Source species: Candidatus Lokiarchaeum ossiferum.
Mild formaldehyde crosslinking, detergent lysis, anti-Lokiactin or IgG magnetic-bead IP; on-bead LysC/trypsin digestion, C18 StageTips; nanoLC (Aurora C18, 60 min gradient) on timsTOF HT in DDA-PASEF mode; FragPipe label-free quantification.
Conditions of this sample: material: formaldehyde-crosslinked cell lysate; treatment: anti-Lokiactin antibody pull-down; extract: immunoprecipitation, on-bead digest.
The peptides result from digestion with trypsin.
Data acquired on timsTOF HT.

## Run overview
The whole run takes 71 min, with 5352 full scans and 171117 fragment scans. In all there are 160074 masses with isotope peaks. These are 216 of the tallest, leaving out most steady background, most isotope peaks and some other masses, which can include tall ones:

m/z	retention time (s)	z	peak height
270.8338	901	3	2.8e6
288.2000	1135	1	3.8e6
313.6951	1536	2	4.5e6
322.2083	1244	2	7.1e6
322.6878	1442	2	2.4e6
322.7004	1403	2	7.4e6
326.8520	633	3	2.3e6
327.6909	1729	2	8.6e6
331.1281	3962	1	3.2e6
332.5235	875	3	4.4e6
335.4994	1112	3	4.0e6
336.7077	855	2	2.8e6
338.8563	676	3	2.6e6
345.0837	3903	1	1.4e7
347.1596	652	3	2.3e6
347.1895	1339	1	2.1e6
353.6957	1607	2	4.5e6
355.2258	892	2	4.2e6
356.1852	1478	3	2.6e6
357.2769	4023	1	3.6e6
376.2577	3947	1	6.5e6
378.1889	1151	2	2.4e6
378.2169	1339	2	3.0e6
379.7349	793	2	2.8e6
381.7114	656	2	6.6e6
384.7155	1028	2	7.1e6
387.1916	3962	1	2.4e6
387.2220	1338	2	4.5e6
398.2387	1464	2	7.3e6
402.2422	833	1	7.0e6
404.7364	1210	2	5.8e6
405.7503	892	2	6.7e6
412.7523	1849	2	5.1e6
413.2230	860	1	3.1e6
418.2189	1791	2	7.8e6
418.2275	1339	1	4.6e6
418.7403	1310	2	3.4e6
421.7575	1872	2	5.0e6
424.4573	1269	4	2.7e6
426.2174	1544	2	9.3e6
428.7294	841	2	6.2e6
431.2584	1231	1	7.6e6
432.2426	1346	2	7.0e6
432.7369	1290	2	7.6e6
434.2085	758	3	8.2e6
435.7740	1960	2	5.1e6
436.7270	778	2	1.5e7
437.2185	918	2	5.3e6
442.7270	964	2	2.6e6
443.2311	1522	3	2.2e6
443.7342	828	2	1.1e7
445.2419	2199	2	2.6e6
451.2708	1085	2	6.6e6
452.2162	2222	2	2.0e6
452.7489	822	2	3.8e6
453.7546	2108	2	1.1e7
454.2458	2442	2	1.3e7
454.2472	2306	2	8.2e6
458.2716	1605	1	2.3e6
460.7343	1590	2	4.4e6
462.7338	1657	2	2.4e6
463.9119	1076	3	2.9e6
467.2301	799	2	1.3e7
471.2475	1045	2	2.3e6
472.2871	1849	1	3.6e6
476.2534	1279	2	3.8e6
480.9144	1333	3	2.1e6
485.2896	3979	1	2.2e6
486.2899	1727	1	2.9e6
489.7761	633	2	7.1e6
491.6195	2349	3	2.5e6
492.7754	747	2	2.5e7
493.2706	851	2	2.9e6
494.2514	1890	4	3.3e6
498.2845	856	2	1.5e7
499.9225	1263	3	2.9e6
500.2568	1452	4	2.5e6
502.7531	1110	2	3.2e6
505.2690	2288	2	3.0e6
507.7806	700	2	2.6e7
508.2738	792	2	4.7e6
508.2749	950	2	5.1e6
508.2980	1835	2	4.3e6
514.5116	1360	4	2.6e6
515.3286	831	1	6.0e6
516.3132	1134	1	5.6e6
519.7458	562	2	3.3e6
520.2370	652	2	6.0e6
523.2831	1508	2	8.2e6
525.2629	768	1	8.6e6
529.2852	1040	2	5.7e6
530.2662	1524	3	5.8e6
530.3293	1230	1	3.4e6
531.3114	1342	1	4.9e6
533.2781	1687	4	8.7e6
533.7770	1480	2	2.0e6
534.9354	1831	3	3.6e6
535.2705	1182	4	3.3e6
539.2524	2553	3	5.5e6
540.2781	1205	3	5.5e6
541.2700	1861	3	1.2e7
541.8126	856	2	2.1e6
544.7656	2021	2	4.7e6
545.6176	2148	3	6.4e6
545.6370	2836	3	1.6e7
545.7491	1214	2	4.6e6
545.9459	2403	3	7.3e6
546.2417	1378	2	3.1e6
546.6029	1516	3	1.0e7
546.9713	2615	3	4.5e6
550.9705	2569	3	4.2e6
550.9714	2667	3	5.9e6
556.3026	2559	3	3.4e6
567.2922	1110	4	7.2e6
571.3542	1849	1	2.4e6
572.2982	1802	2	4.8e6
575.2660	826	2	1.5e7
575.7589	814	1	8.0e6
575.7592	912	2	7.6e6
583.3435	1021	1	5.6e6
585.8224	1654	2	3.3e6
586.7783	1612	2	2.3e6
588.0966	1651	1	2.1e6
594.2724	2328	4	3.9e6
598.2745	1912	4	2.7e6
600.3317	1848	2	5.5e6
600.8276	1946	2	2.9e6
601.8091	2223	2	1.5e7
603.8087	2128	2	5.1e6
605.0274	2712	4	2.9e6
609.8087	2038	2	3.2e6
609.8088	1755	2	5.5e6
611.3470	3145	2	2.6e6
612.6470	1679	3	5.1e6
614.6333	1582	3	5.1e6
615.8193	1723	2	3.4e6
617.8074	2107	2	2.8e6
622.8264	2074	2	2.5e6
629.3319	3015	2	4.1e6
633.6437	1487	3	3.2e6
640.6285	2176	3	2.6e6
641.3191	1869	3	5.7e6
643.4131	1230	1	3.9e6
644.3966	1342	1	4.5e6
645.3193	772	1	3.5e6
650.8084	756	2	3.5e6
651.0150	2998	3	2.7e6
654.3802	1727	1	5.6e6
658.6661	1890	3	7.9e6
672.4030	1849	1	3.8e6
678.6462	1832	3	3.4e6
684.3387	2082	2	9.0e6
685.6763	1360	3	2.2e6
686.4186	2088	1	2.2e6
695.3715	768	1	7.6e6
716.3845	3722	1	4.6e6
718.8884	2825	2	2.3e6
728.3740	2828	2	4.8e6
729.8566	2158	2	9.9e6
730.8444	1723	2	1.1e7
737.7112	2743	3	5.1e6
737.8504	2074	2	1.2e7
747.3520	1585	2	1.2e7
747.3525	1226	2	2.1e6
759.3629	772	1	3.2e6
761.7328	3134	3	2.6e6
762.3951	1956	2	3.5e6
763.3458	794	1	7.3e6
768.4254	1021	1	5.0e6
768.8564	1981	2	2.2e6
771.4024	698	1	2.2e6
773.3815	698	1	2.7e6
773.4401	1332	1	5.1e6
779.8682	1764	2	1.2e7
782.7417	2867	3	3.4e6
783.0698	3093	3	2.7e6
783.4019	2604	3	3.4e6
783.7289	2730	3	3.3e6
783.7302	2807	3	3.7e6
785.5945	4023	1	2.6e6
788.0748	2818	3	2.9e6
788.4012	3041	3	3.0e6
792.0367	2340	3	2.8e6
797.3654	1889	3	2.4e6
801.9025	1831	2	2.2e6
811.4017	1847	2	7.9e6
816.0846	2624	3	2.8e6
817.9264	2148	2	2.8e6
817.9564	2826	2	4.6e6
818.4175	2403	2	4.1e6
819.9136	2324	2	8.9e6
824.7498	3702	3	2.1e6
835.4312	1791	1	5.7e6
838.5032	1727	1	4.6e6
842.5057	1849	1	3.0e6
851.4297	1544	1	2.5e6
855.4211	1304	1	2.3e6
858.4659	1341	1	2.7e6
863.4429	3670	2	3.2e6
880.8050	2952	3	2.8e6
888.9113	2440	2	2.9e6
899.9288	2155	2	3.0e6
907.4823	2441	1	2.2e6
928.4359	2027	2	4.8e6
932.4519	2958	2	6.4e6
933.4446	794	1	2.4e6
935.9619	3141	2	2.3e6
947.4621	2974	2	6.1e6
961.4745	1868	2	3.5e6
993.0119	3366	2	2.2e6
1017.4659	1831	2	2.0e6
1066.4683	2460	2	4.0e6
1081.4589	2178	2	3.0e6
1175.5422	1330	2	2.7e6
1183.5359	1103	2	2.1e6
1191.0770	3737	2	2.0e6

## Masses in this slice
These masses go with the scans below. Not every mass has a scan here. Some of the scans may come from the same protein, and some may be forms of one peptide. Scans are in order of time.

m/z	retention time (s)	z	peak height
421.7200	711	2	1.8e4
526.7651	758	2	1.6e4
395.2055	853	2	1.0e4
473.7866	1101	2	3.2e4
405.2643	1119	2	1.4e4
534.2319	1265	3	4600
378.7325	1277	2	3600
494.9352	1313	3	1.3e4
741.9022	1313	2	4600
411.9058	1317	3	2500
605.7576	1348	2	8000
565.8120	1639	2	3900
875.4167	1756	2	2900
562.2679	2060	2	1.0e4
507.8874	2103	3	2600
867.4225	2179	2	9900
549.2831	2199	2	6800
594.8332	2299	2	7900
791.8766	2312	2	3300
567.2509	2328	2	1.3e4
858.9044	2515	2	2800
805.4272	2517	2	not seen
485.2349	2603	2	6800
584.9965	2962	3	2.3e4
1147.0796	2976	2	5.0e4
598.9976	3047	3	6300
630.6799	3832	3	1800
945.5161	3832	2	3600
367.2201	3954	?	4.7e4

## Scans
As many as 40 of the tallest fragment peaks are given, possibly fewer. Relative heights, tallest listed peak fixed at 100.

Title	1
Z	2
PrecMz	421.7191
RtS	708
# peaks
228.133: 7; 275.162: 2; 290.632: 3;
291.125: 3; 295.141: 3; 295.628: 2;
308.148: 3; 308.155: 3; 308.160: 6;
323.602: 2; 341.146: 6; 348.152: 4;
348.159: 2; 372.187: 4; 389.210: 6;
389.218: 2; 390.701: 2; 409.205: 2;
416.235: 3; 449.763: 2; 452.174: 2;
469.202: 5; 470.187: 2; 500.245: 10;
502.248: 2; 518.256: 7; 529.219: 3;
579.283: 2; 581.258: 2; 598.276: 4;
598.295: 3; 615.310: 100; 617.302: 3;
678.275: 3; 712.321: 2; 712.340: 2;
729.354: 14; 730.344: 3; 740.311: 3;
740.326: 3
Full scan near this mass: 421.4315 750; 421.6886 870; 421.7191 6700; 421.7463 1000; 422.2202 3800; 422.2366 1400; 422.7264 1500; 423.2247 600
Assigned peaks:
m/z 228.13: b2+
m/z 308.16: y5++
m/z 341.15: NPE internal
m/z 372.19: y3-NH3+
m/z 389.22: y3+
m/z 469.20: PENQ internal
m/z 500.25: y4-H2O+
m/z 518.26: y4+
m/z 598.28: y5-NH3+
m/z 615.31: y5+
m/z 712.32: y6-NH3+
m/z 729.35: y6+
Leading candidate: INPENQK - fairly high
Protein: Transcription regulator TrmB N-terminal domain-containing protein (NEF87_000855, A0ABY6HMF9)

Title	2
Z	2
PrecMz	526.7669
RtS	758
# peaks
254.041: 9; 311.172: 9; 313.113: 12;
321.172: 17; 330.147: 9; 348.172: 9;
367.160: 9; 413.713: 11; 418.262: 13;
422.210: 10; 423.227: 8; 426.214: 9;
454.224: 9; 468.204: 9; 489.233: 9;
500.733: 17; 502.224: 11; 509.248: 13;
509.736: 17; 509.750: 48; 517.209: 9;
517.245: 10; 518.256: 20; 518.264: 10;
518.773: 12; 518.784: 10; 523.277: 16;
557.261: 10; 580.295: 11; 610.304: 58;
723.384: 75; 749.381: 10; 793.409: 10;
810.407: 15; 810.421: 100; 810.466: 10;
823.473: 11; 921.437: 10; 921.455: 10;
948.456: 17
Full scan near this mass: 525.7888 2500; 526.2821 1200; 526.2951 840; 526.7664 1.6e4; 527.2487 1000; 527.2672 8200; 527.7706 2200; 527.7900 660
Assigned peaks:
m/z 313.11: b3-NH3+
m/z 321.17: y3+
m/z 330.15: b3+
m/z 518.26: p-NH3++
m/z 523.28: y5+
m/z 610.30: y6+
m/z 723.38: y7+
m/z 793.41: y8-NH3+
m/z 810.42: y8+
m/z 921.46: y9-NH3+
Leading candidate: NQSLSTTSSK - high
Protein: Transcription regulator TrmB N-terminal domain-containing protein (NEF87_000855, A0ABY6HMF9)

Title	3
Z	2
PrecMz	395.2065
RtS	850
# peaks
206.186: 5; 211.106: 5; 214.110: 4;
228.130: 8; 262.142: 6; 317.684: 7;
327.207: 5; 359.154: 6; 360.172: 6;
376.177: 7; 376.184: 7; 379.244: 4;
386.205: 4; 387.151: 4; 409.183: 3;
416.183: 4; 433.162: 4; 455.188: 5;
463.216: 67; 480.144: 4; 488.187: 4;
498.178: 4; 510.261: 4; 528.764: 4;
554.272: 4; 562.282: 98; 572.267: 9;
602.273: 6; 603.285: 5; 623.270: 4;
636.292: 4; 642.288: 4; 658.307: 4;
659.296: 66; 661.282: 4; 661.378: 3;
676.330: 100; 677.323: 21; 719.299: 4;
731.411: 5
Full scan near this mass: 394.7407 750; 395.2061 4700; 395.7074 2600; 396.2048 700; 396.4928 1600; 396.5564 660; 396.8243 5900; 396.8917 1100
Assigned peaks:
m/z 211.11: b2-NH3+
m/z 228.13: b2+
m/z 262.14: y2+
m/z 327.21: b3+
m/z 359.15: y3-NH3+
m/z 376.18: y3+
m/z 386.21: p-H2O++
m/z 416.18: VSND internal
m/z 463.22: y4+
m/z 510.26: b5-H2O+
m/z 562.28: y5+
m/z 658.31: y6-H2O+
m/z 659.30: y6-NH3+
m/z 676.33: y6+
Leading candidate: LNVSNDK - high
Protein: Transcription regulator TrmB N-terminal domain-containing protein (NEF87_000855, A0ABY6HMF9)

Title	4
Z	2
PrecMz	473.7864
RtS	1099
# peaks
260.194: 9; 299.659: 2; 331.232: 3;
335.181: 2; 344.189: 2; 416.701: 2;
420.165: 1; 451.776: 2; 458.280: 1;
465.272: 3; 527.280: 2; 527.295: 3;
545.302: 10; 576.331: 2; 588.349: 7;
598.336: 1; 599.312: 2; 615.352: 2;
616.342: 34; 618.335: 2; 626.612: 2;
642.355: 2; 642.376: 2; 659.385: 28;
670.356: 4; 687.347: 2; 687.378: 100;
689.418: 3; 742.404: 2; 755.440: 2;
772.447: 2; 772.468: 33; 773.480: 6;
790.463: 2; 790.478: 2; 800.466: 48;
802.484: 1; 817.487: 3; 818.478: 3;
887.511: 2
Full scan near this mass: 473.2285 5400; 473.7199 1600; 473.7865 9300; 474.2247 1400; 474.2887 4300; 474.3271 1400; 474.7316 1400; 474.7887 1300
Assigned peaks:
m/z 260.19: y2+
m/z 331.23: y3+
m/z 344.19: b7++
m/z 458.28: b4+
m/z 465.27: p-NH3++
m/z 527.30: b5-H2O+
m/z 545.30: b5+
m/z 576.33: y6+
m/z 598.34: b6-H2O+
m/z 599.31: b6-NH3+
m/z 616.34: b6+
m/z 659.39: a7+
m/z 670.36: b7-NH3+
m/z 687.38: b7+
m/z 689.42: y7+
m/z 772.45: y8-H2O+
m/z 772.47: a8+
m/z 790.46: y8+
m/z 800.47: b8+
Leading candidate: RTLSSAAIK - high
Protein: Transcription regulator TrmB N-terminal domain-containing protein (NEF87_000855, A0ABY6HMF9)

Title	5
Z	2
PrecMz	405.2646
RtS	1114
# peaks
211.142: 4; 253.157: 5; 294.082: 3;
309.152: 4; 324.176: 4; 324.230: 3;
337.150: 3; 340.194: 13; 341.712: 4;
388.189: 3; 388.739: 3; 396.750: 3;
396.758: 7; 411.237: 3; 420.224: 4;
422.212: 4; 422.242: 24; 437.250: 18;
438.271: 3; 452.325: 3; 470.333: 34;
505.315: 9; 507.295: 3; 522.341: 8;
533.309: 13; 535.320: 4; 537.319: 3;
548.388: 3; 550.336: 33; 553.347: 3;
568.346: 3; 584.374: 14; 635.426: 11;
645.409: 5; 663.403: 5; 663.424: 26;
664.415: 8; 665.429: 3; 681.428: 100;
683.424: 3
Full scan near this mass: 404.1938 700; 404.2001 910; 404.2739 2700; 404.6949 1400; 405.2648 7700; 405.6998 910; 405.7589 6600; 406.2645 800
Assigned peaks:
m/z 211.14: PL internal
m/z 324.23: PLI internal
m/z 340.19: b3+
m/z 396.75: p-NH3++
m/z 420.22: b4-NH3+
m/z 422.24: PNPL internal
m/z 437.25: b4+
m/z 438.27: NPLI internal
m/z 452.33: y4-H2O+
m/z 470.33: y4+
m/z 522.34: a5+
m/z 533.31: b5-NH3+
m/z 535.32: PNPLI internal
m/z 550.34: b5+
m/z 584.37: y5+
m/z 635.43: a6+
m/z 645.41: b6-H2O+
m/z 663.42: b6+
m/z 681.43: y6+
Leading candidate: KPNPLIK - high
Protein: Transcription regulator TrmB N-terminal domain-containing protein (NEF87_000855, A0ABY6HMF9)

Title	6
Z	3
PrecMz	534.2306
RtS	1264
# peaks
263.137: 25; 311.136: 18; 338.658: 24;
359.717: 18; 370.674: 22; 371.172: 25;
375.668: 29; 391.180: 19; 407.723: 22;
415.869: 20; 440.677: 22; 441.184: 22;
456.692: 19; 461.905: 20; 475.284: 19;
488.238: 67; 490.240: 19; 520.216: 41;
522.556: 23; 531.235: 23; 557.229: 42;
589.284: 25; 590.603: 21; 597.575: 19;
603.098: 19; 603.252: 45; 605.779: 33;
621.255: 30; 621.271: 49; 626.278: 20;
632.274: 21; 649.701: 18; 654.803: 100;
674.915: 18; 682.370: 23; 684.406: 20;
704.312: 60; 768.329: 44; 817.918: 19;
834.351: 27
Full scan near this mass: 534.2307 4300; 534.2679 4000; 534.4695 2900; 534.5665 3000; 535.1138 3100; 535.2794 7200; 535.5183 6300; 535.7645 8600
Assigned peaks:
m/z 311.14: b5++
m/z 375.67: b6-H2O++
m/z 391.18: b3+
m/z 440.68: b7-NH3++
m/z 441.18: b7-NH3++ isotope
m/z 488.24: y4+
m/z 520.22: b4+
m/z 557.23: b9++
m/z 589.28: y5+
m/z 603.25: b5-H2O+
m/z 621.27: b5+
m/z 704.31: y6+
m/z 768.33: b6+
Leading candidate: SM[+15.9949]RETFEDTPEDK - high
Protein: Transcription regulator TrmB N-terminal domain-containing protein (NEF87_000855, A0ABY6HMF9)

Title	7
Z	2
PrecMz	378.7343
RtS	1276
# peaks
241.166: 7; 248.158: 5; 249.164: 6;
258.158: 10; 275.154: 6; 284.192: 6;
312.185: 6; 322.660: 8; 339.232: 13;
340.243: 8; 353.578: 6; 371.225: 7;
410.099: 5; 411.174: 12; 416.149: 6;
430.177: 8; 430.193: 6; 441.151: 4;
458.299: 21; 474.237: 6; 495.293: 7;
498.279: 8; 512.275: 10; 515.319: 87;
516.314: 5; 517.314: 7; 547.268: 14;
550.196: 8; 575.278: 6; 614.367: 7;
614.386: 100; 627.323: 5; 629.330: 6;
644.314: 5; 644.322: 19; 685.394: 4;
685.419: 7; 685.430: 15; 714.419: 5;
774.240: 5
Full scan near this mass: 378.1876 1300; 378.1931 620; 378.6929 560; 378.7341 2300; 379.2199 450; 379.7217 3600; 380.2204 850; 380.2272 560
Assigned peaks:
m/z 248.16: y2+
m/z 258.16: y5++
m/z 458.30: y4+
m/z 515.32: y5+
m/z 614.39: y6+
m/z 685.42: y7+
Leading candidate: AAVGPITK - high
Protein: Probable translation initiation factor IF-2 (infB, A0ABY6HNJ0)

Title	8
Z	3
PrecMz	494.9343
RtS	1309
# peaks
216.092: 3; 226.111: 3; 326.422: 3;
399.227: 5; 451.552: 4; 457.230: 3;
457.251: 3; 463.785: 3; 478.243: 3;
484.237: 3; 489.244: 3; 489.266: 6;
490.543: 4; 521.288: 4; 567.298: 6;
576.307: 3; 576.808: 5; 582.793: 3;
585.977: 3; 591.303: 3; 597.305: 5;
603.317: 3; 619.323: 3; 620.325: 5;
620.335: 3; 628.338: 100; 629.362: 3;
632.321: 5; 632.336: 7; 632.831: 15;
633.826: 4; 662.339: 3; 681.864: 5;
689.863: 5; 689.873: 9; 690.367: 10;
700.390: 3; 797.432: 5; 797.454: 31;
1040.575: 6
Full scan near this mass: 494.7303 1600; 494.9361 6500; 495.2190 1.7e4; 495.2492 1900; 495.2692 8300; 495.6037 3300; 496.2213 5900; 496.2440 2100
Assigned peaks:
m/z 399.23: y7++
m/z 489.27: p-NH3+++
m/z 576.31: y10-NH3++
m/z 619.32: y11-H2O++
m/z 628.34: y11++
m/z 700.39: y6+
m/z 797.45: y7+
m/z 1040.58: y9+
Leading candidate: NISQDKPPQNITK - fairly high
Protein: Transcription regulator TrmB N-terminal domain-containing protein (NEF87_000855, A0ABY6HMF9)

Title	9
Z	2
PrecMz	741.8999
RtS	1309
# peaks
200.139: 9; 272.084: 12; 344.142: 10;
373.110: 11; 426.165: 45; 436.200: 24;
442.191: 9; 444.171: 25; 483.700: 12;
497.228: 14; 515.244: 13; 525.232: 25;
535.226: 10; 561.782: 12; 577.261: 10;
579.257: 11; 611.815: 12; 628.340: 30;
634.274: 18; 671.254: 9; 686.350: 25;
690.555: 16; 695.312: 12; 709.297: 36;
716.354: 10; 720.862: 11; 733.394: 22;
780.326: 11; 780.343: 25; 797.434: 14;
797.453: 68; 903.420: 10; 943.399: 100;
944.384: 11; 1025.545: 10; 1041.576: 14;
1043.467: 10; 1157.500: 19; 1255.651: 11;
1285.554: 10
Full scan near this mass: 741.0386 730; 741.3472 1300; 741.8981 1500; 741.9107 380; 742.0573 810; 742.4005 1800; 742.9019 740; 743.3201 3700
Assigned peaks:
m/z 200.14: a2+
m/z 561.78: b10++
m/z 628.34: y11++
m/z 686.35: b6+
m/z 733.39: p-NH3++
m/z 797.45: y7+
m/z 1255.65: y11+
Leading candidate: NISQDKPPQNITK - fairly high
Protein: Transcription regulator TrmB N-terminal domain-containing protein (NEF87_000855, A0ABY6HMF9)

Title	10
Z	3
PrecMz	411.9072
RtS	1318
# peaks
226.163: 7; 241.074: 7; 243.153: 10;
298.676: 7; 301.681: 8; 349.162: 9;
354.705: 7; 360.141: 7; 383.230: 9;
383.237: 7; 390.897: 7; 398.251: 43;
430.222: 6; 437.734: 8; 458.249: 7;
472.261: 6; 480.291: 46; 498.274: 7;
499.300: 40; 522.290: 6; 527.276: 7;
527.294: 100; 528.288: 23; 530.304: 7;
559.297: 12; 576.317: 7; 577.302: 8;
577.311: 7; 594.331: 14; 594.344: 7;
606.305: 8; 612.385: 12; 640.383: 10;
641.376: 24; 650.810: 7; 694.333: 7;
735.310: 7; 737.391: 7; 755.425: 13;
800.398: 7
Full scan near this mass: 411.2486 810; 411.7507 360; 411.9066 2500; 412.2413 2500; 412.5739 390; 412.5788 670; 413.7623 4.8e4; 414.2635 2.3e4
Assigned peaks:
m/z 349.16: NPH internal
m/z 383.24: y3+
m/z 398.25: b3+
m/z 480.29: y4+
m/z 499.30: a4+
m/z 527.29: b4+
m/z 530.30: y9-H2O++
m/z 577.31: y5-NH3+
m/z 594.33: y5+
m/z 612.39: a5+
m/z 640.38: b5+
m/z 737.39: b6-NH3+
Leading candidate: RLQELNPHVK - high
Protein: SAMP-activating enzyme E1 (NEF87_002973, A0ABY6HT46)

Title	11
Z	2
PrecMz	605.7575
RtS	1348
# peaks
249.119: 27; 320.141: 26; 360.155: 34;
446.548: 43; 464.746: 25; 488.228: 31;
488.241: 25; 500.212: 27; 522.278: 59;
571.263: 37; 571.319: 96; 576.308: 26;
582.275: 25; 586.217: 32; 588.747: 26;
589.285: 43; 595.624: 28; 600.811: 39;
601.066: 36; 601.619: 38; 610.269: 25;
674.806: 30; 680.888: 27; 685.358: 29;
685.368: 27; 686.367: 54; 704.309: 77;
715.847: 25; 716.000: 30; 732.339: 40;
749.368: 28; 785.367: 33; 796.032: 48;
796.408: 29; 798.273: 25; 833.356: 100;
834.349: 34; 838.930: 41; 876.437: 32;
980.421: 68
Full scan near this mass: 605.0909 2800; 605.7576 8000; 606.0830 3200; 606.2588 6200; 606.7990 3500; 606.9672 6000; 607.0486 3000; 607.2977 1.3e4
Against scan 6, the neutral mass is about 390.17 Da lighter. Recurring here: scan 6's y4+, y5+ and y6+.
Assigned peaks:
m/z 360.16: b3-H2O+
m/z 488.24: y4+
m/z 571.26: y5-H2O+
m/z 589.29: y5+
m/z 704.31: y6+
m/z 833.36: y7+
m/z 980.42: y8+
Leading candidate: ETFEDTPEDK - high
Protein: Transcription regulator TrmB N-terminal domain-containing protein (NEF87_000855, A0ABY6HMF9)

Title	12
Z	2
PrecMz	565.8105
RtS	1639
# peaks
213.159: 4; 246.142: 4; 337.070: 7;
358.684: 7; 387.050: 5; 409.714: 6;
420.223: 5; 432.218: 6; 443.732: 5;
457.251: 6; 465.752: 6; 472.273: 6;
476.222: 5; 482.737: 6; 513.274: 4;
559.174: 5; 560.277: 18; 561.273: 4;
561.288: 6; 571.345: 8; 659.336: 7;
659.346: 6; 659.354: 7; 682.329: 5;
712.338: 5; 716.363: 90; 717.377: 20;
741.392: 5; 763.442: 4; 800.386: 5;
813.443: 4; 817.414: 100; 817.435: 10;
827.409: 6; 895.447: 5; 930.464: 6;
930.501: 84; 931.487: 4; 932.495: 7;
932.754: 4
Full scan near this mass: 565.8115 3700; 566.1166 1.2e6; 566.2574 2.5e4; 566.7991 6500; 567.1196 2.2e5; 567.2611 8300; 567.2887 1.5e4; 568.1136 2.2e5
Assigned peaks:
m/z 213.16: VI internal
m/z 358.68: y7++
m/z 432.22: y4+
m/z 465.75: y9++
m/z 472.27: b5+
m/z 560.28: y5+
m/z 571.35: b6+
m/z 659.35: y6+
m/z 716.36: y7+
m/z 800.39: y8-NH3+
m/z 817.41: y8+
m/z 930.50: y9+
Leading candidate: TVITGVQADAR - high
Protein: Transcription initiation factor IIB (NEF87_002283, A0ABY6HR68)

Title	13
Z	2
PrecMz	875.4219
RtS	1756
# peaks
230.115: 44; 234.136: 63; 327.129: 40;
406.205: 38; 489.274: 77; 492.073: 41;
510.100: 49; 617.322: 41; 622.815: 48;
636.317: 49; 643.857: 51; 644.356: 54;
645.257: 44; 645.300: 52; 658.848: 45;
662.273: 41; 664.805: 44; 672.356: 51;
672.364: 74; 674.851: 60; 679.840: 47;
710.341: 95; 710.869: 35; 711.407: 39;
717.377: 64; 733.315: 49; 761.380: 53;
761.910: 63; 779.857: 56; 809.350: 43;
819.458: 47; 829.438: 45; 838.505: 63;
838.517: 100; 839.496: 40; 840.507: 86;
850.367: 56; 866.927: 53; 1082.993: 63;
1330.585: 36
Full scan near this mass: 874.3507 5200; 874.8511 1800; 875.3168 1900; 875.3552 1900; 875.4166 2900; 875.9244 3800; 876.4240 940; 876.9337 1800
Assigned peaks:
m/z 230.12: b2+
m/z 489.27: y5+
m/z 645.26: b6-NH3+
m/z 662.27: b6+
m/z 710.34: y14++
m/z 1330.59: b13-H2O+
Leading candidate: QTTPSM[+15.9949]SIGDNISPASK - fairly high
Protein: Transcription regulator TrmB N-terminal domain-containing protein (NEF87_000855, A0ABY6HMF9)

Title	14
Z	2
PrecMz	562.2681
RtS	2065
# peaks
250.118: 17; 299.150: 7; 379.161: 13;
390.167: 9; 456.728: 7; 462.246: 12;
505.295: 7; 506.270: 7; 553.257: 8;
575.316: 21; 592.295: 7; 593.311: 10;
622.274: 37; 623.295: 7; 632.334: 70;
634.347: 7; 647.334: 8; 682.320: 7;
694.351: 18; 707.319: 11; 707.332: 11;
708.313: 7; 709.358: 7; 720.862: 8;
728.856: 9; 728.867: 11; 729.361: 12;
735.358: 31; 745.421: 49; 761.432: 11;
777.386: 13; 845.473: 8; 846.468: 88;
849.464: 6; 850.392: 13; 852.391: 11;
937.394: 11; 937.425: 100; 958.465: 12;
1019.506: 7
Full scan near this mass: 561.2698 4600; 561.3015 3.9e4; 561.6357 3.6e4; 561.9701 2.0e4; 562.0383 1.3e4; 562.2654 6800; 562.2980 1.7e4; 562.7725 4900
Assigned peaks:
m/z 462.25: y3+
m/z 553.26: p-H2O++
m/z 622.27: y4+
m/z 735.36: y5+
m/z 850.39: y6+
m/z 937.43: y7+
Leading candidate: SVSDIC[+57.0215]TWR - high
Protein: Transcription regulator TrmB N-terminal domain-containing protein (NEF87_000855, A0ABY6HMF9)

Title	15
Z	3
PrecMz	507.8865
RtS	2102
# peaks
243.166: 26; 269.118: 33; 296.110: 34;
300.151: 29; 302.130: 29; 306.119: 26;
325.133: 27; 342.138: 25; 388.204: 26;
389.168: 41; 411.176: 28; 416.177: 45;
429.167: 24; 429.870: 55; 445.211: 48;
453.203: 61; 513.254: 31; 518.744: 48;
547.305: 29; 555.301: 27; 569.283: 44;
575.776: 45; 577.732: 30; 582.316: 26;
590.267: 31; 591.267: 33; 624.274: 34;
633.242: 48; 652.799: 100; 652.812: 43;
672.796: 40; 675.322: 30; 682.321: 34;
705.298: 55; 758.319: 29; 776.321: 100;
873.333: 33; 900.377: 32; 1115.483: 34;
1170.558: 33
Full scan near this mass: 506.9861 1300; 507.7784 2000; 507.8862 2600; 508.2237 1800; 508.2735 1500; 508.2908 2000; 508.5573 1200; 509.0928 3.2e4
Assigned peaks:
m/z 445.21: y7++
m/z 453.20: y3+
m/z 518.74: y8++
m/z 575.78: y9++
m/z 590.27: y4+
m/z 633.24: b6+
m/z 652.80: y11++
m/z 672.80: y12-NH3++
m/z 705.30: y5+
m/z 758.32: y6-H2O+
m/z 776.32: y6+
Leading candidate: C[+57.0215]GPGNFLADHYDR - high
Protein: Small ribosomal subunit protein eS31 (rps27ae, A0ABY6HR28)

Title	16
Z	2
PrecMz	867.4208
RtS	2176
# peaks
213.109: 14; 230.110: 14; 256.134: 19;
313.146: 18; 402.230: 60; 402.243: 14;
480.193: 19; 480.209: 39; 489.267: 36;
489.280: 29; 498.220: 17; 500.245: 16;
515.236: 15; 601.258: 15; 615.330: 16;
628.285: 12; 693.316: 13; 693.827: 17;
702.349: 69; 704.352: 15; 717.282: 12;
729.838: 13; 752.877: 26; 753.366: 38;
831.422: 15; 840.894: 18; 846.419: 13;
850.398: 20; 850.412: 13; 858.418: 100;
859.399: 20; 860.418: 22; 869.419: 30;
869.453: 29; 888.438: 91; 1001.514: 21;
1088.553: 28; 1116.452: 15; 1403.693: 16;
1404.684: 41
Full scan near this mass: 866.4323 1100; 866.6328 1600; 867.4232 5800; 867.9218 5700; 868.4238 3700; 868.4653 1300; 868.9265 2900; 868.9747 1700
Relative to scan 13, this peptide measures about 16.00 Da lighter. Shared peaks include scan 13's b2+ and y5+. Moved by the same mass, divided by the ion's charge: that scan's y14++ to 702.35.
Assigned peaks:
m/z 230.11: b2+
m/z 313.15: b3-H2O+
m/z 402.23: y4+
m/z 489.27: y5+
m/z 498.22: b5-NH3+
m/z 515.24: b5+
m/z 628.29: b6-H2O+
m/z 693.83: y14-NH3++
m/z 702.35: y14++
m/z 752.88: y15++
m/z 831.42: y8+
m/z 846.42: b8+
m/z 858.42: p-H2O++
m/z 888.44: y9+
m/z 1001.51: y10+
m/z 1088.55: y11+
m/z 1403.69: y14+
Leading candidate: QTTPSMSIGDNISPASK - high
Protein: Transcription regulator TrmB N-terminal domain-containing protein (NEF87_000855, A0ABY6HMF9)

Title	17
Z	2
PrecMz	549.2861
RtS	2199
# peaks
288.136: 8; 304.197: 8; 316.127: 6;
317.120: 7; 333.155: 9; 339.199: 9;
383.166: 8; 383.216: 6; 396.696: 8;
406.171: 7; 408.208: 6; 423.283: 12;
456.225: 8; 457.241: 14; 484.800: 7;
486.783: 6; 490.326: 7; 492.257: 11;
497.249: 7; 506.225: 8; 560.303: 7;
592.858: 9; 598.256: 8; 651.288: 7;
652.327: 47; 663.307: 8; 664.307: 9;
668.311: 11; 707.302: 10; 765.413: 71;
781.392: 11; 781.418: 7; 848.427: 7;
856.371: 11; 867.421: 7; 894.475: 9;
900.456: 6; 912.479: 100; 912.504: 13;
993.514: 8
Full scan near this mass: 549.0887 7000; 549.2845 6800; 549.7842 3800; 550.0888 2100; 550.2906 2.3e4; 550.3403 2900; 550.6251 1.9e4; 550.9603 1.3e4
Assigned peaks:
m/z 316.13: b3-NH3+
m/z 333.16: b3+
m/z 492.26: y8++
m/z 506.23: DDFK internal
m/z 652.33: y5+
m/z 765.41: y6+
m/z 894.48: y7-H2O+
m/z 912.48: y7+
Leading candidate: NAFLDDFKK - high
Protein: Transcription regulator TrmB N-terminal domain-containing protein (NEF87_000855, A0ABY6HMF9)

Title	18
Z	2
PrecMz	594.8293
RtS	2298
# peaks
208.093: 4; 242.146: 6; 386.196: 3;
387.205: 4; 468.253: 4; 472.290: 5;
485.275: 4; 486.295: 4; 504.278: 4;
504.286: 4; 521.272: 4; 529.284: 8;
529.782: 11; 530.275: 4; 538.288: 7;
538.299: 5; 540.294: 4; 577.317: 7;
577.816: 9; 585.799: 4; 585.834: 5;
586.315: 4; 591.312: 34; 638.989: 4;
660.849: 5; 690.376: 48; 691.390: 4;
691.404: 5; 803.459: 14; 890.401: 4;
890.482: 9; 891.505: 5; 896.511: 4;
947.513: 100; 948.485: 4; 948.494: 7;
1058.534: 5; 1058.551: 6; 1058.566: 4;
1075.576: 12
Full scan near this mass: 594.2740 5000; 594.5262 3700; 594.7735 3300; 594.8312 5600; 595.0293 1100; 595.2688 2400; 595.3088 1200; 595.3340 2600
Assigned peaks:
m/z 242.15: b2+
m/z 386.20: b4+
m/z 504.28: y4+
m/z 529.28: y10-H2O++
m/z 529.78: y10-NH3++
m/z 538.29: y10++
m/z 585.83: p-H2O++
m/z 586.32: p-NH3++
m/z 591.31: y5+
m/z 690.38: y6+
m/z 803.46: y7+
m/z 890.48: y8+
m/z 947.51: y9+
m/z 1058.55: y10-NH3+
m/z 1075.58: y10+
Leading candidate: IQGSLVSSLER - high
Protein: Transcription initiation factor IIB (NEF87_002283, A0ABY6HR68)

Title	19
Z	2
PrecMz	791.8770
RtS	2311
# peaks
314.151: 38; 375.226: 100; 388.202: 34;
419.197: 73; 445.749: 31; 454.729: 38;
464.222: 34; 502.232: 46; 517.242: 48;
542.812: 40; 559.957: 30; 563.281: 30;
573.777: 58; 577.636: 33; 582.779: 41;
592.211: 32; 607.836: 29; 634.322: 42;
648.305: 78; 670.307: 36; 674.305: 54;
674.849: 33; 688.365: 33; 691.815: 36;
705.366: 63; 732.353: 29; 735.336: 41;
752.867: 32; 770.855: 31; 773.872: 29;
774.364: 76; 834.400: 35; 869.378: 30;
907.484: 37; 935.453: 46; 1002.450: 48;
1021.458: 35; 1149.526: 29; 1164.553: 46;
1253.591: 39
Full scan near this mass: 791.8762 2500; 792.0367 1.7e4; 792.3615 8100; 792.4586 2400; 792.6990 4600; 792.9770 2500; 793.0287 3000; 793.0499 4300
Assigned peaks:
m/z 314.15: b3-H2O+
m/z 375.23: y3+
m/z 419.20: b4+
m/z 502.23: b5-H2O+
m/z 563.28: y5+
m/z 573.78: y11-H2O++
m/z 582.78: y11++
m/z 634.32: y6+
m/z 648.31: b6+
m/z 691.82: y13++
m/z 705.37: y7+
m/z 735.34: y14++
m/z 834.40: y8+
m/z 935.45: y9+
m/z 1002.45: b10-H2O+
m/z 1164.55: y11+
Leading candidate: LSMSTQTEAAGMLDK - high
Protein: Transcription initiation factor IIB (NEF87_002283, A0ABY6HR68)

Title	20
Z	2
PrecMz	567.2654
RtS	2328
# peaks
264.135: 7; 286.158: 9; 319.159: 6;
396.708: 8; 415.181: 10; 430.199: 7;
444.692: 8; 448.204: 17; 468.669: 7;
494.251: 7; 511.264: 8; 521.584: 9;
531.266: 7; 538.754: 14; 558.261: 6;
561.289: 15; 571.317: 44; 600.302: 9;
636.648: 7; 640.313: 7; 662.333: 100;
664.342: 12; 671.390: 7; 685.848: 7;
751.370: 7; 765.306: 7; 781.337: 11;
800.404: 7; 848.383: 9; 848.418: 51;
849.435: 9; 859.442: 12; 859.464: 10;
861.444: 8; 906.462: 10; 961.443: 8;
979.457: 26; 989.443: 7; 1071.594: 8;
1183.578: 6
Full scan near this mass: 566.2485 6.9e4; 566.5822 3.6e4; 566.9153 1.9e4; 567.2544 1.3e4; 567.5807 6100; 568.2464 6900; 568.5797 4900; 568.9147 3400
Assigned peaks:
m/z 319.16: y3+
m/z 415.18: PMW internal
m/z 430.20: y4-H2O+
m/z 448.20: y4+
m/z 538.75: y9++
m/z 558.26: p-H2O++
m/z 561.29: y5+
m/z 662.33: y6+
m/z 848.42: y7+
m/z 961.44: y8-H2O+
m/z 979.46: y8+
Leading candidate: GPMWTIEGDK - high
Protein: Small ribosomal subunit protein eS31 (rps27ae, A0ABY6HR28)

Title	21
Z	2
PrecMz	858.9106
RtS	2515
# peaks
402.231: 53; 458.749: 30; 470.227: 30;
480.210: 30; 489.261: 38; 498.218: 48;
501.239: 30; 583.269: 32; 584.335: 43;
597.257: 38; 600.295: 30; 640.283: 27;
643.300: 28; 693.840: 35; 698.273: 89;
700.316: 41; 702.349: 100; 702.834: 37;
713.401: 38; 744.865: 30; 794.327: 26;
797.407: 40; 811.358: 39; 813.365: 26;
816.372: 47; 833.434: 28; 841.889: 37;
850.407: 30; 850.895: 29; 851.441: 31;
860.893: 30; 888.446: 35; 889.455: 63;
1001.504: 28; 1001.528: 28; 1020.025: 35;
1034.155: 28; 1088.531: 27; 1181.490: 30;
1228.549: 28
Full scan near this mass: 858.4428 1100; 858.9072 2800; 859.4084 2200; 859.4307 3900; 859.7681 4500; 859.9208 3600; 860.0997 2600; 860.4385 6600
Relative to scan 16, this peptide measures about 17.02 Da lighter. The peaks in common include that scan's y4+, y5+, y9+, y10+ and y14++. Shifted by that mass: that scan's b5+ to 498.22.
Assigned peaks:
m/z 402.23: y4+
m/z 470.23: a5+
m/z 480.21: b5-H2O+
m/z 489.26: y5+
m/z 498.22: b5+
m/z 584.34: y6-H2O+
m/z 693.84: y14-NH3++
m/z 698.27: b7-H2O+
m/z 702.35: y14++
m/z 811.36: b8-H2O+
m/z 850.41: p-NH3++
m/z 888.45: y9+
m/z 1001.53: y10+
m/z 1228.55: b12+
Leading candidate: [-17.0265]-QTTPSMSIGDNISPASK - fairly high
Protein: Transcription regulator TrmB N-terminal domain-containing protein (NEF87_000855, A0ABY6HMF9)

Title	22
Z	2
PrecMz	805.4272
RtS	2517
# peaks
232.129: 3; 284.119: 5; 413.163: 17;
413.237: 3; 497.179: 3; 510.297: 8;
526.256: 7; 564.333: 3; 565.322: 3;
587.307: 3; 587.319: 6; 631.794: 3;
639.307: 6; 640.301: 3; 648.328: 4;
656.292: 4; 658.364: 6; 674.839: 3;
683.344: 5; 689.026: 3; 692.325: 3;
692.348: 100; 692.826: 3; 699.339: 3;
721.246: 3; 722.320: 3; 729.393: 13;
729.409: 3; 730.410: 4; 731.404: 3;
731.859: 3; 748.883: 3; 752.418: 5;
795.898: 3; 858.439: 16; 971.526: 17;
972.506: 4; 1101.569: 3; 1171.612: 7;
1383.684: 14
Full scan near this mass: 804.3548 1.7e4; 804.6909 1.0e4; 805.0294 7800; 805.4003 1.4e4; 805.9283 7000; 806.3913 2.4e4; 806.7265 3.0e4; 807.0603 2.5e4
Assigned peaks:
m/z 413.16: PDAE internal
m/z 510.30: b5+
m/z 587.32: y5+
m/z 658.36: y6+
m/z 683.34: y13-H2O++
m/z 692.35: y13++
m/z 729.39: y7+
m/z 748.88: y14++
m/z 752.42: b7+
m/z 858.44: y8+
m/z 971.53: y9+
m/z 1171.61: y11+
m/z 1383.68: y13+
Leading candidate: ILPDAELEAANQGIR - high
Protein: Probable translation initiation factor IF-2 (infB, A0ABY6HNJ0)

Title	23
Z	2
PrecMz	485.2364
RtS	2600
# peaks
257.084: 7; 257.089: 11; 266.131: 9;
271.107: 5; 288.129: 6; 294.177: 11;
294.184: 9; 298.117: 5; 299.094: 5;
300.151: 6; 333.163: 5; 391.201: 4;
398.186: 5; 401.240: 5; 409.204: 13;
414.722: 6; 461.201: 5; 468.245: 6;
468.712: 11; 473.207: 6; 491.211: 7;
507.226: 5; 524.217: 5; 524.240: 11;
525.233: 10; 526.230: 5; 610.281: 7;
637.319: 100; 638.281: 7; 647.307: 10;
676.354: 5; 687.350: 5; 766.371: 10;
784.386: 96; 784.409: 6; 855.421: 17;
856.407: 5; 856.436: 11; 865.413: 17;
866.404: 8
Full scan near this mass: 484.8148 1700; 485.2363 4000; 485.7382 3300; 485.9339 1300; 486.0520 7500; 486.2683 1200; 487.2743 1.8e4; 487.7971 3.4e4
Compared with scan 17, the neutral mass is about 128.10 Da lighter. Moved by the same mass: scan 17's y5+ to 524.24 (y4+ here), y6+ to 637.32 (y5+ here), y7+ to 784.39 (y6+ here).
Assigned peaks:
m/z 294.18: y2+
m/z 391.20: y3-H2O+
m/z 409.20: y3+
m/z 491.21: FLDD internal
m/z 524.24: y4+
m/z 637.32: y5+
m/z 766.37: y6-H2O+
m/z 784.39: y6+
m/z 855.42: y7+
Leading candidate: NAFLDDFK - high
Protein: Transcription regulator TrmB N-terminal domain-containing protein (NEF87_000855, A0ABY6HMF9)

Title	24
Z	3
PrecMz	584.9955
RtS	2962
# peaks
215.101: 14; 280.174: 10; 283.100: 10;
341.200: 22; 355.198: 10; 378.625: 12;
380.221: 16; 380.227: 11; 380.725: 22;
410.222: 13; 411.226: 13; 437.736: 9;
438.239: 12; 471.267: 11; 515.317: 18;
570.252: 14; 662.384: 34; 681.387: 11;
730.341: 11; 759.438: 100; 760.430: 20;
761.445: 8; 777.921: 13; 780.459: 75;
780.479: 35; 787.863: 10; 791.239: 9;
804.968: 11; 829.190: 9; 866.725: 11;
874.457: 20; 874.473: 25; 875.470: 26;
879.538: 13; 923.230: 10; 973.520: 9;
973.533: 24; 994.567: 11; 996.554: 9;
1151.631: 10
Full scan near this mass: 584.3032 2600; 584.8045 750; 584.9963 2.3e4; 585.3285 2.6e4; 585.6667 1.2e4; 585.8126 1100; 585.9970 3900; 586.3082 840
Assigned peaks:
m/z 215.10: VD internal
m/z 341.20: b7++
m/z 380.22: y7++
m/z 411.23: PVVD internal
m/z 437.74: y8++
m/z 515.32: y5+
m/z 662.38: y6+
m/z 681.39: b7+
m/z 759.44: y7+
m/z 780.46: b8+
m/z 874.47: y8+
m/z 875.47: y8+ isotope
m/z 879.54: b9+
m/z 973.53: y9+
m/z 994.57: b10+
m/z 1151.63: y11-H2O+
Leading candidate: KAPSSIPVVDPFSPALK - fairly high
Protein: Transcription regulator TrmB N-terminal domain-containing protein (NEF87_000855, A0ABY6HMF9)

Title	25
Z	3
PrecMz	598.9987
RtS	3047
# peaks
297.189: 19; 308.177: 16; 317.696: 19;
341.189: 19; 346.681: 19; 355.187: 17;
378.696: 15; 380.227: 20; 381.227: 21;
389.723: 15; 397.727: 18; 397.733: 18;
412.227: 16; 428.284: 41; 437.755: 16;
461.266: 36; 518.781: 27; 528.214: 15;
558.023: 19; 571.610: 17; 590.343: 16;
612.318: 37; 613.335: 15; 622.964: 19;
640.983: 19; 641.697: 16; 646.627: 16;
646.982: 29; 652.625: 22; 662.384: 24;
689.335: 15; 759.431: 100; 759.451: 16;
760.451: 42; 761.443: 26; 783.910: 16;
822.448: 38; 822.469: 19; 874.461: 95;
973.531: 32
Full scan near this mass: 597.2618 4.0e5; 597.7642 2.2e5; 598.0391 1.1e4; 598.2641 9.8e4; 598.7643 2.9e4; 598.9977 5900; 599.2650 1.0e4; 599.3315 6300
Assigned peaks:
m/z 297.19: b3+
m/z 346.68: b7-NH3++
m/z 355.19: b7++
m/z 380.23: y7++
m/z 428.28: y4+
m/z 461.27: b9++
m/z 518.78: b10++
m/z 612.32: b6+
m/z 613.34: PFSPAL internal
m/z 662.38: y6+
m/z 759.43: y7+
m/z 822.45: b8+
m/z 874.46: y8+
m/z 973.53: y9+
Leading candidate: PAKPSMPIVDPFSPALK - high
Protein: Transcription regulator TrmB N-terminal domain-containing protein (NEF87_000855, A0ABY6HMF9)

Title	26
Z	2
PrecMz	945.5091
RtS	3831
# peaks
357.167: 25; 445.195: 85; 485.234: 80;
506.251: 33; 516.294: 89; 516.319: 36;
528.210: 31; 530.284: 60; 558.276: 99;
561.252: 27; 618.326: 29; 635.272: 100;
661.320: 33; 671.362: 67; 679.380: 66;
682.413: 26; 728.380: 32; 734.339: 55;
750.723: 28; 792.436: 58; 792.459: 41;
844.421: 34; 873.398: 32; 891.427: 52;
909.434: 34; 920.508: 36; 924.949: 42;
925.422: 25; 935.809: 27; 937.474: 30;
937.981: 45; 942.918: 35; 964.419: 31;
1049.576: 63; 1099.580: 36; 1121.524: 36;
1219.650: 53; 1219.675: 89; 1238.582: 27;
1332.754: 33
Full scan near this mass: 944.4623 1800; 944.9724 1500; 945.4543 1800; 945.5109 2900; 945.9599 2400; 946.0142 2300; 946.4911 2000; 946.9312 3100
Assigned peaks:
m/z 445.20: b4+
m/z 516.32: y5+
m/z 530.28: a5+
m/z 558.28: b5+
m/z 671.36: b6+
m/z 679.38: y6+
m/z 728.38: b7+
m/z 792.46: y7+
m/z 920.51: y8+
m/z 1049.58: y9+
m/z 1219.68: y11+
m/z 1332.75: y12+
Leading candidate: IDDTILGLEQLYGIAQK - high
Protein: Transcription regulator TrmB N-terminal domain-containing protein (NEF87_000855, A0ABY6HMF9)

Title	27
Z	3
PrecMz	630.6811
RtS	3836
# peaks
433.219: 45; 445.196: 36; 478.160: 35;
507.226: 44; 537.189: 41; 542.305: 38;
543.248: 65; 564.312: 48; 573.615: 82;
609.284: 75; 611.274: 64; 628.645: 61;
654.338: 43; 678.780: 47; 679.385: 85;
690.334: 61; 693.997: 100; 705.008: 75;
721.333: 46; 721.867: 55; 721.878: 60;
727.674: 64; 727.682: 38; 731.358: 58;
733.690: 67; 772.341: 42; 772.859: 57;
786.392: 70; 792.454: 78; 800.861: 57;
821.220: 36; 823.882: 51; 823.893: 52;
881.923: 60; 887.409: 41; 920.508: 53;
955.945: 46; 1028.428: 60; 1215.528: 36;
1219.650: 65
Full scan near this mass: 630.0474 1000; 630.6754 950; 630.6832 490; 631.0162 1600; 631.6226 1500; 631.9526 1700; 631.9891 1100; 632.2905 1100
Same neutral mass as scan 26, in a different charge state and at about the same time. The peaks in common include scan 26's b4+, y6+, y7+, y8+ and y11+.
Assigned peaks:
m/z 445.20: b4+
m/z 679.39: y6+
m/z 792.45: y7+
m/z 920.51: y8+
m/z 1219.65: y11+
Leading candidate: IDDTILGLEQLYGIAQK - fairly high
Protein: Transcription regulator TrmB N-terminal domain-containing protein (NEF87_000855, A0ABY6HMF9)

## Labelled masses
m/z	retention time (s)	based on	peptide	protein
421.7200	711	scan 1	INPENQK	Transcription regulator TrmB N-terminal domain-containing protein (A0ABY6HMF9)
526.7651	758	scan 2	NQSLSTTSSK	Transcription regulator TrmB N-terminal domain-containing protein (A0ABY6HMF9)
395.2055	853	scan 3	LNVSNDK	Transcription regulator TrmB N-terminal domain-containing protein (A0ABY6HMF9)
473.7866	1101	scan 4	RTLSSAAIK	Transcription regulator TrmB N-terminal domain-containing protein (A0ABY6HMF9)
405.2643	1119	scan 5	KPNPLIK	Transcription regulator TrmB N-terminal domain-containing protein (A0ABY6HMF9)
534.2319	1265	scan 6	SM[+15.9949]RETFEDTPEDK	Transcription regulator TrmB N-terminal domain-containing protein (A0ABY6HMF9)
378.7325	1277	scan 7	AAVGPITK	infB
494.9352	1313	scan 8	NISQDKPPQNITK	Transcription regulator TrmB N-terminal domain-containing protein (A0ABY6HMF9)
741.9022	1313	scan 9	NISQDKPPQNITK	Transcription regulator TrmB N-terminal domain-containing protein (A0ABY6HMF9)
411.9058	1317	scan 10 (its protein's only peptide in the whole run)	RLQELNPHVK	SAMP-activating enzyme E1 (A0ABY6HT46) (rests on one peptide)
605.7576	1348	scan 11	ETFEDTPEDK	Transcription regulator TrmB N-terminal domain-containing protein (A0ABY6HMF9)
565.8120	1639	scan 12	TVITGVQADAR	Transcription initiation factor IIB (A0ABY6HR68)
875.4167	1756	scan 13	QTTPSM[+15.9949]SIGDNISPASK	Transcription regulator TrmB N-terminal domain-containing protein (A0ABY6HMF9)
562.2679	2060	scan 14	SVSDIC[+57.0215]TWR	Transcription regulator TrmB N-terminal domain-containing protein (A0ABY6HMF9)
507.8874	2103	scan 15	C[+57.0215]GPGNFLADHYDR	rps27ae
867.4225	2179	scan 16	QTTPSMSIGDNISPASK	Transcription regulator TrmB N-terminal domain-containing protein (A0ABY6HMF9)
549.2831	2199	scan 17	NAFLDDFKK	Transcription regulator TrmB N-terminal domain-containing protein (A0ABY6HMF9)
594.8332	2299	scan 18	IQGSLVSSLER	Transcription initiation factor IIB (A0ABY6HR68)
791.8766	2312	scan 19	LSMSTQTEAAGMLDK	Transcription initiation factor IIB (A0ABY6HR68)
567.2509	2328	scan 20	GPMWTIEGDK	rps27ae
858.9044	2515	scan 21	[-17.0265]-QTTPSMSIGDNISPASK	Transcription regulator TrmB N-terminal domain-containing protein (A0ABY6HMF9)
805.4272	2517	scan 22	ILPDAELEAANQGIR	infB
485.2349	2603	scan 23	NAFLDDFK	Transcription regulator TrmB N-terminal domain-containing protein (A0ABY6HMF9)
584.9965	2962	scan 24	KAPSSIPVVDPFSPALK	Transcription regulator TrmB N-terminal domain-containing protein (A0ABY6HMF9)
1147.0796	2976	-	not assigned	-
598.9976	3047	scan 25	PAKPSMPIVDPFSPALK	Transcription regulator TrmB N-terminal domain-containing protein (A0ABY6HMF9)
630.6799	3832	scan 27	IDDTILGLEQLYGIAQK	Transcription regulator TrmB N-terminal domain-containing protein (A0ABY6HMF9)
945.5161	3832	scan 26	IDDTILGLEQLYGIAQK	Transcription regulator TrmB N-terminal domain-containing protein (A0ABY6HMF9)
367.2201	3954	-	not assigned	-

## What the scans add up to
- Scans 1, 2, 3, 4, 5, 6, 8, 9, 11, 13, 14, 16, 17, 21, 23, 24, 25, 26 and 27: 15 peptides of Transcription regulator TrmB N-terminal domain-containing protein (NEF87_000855, A0ABY6HMF9). These scans cover residues 572-578, 624-668, 696-712, 725-741, 754-777, 794-800, 830-846, 853-861 and 867-875 of its 894 residues.
- Scans 7 and 22: 2 peptides of Probable translation initiation factor IF-2 (infB, A0ABY6HNJ0). These scans cover residues 411-418 and 444-458 of its 623 residues.
- Scans 12, 18 and 19: 3 peptides of Transcription initiation factor IIB (NEF87_002283, A0ABY6HR68). These scans cover residues 75-85, 103-113 and 229-243 of its 302 residues.
- Scans 15 and 20: 2 peptides of Small ribosomal subunit protein eS31 (rps27ae, A0ABY6HR28). These scans cover residues 25-34 and 45-57 of its 86 residues.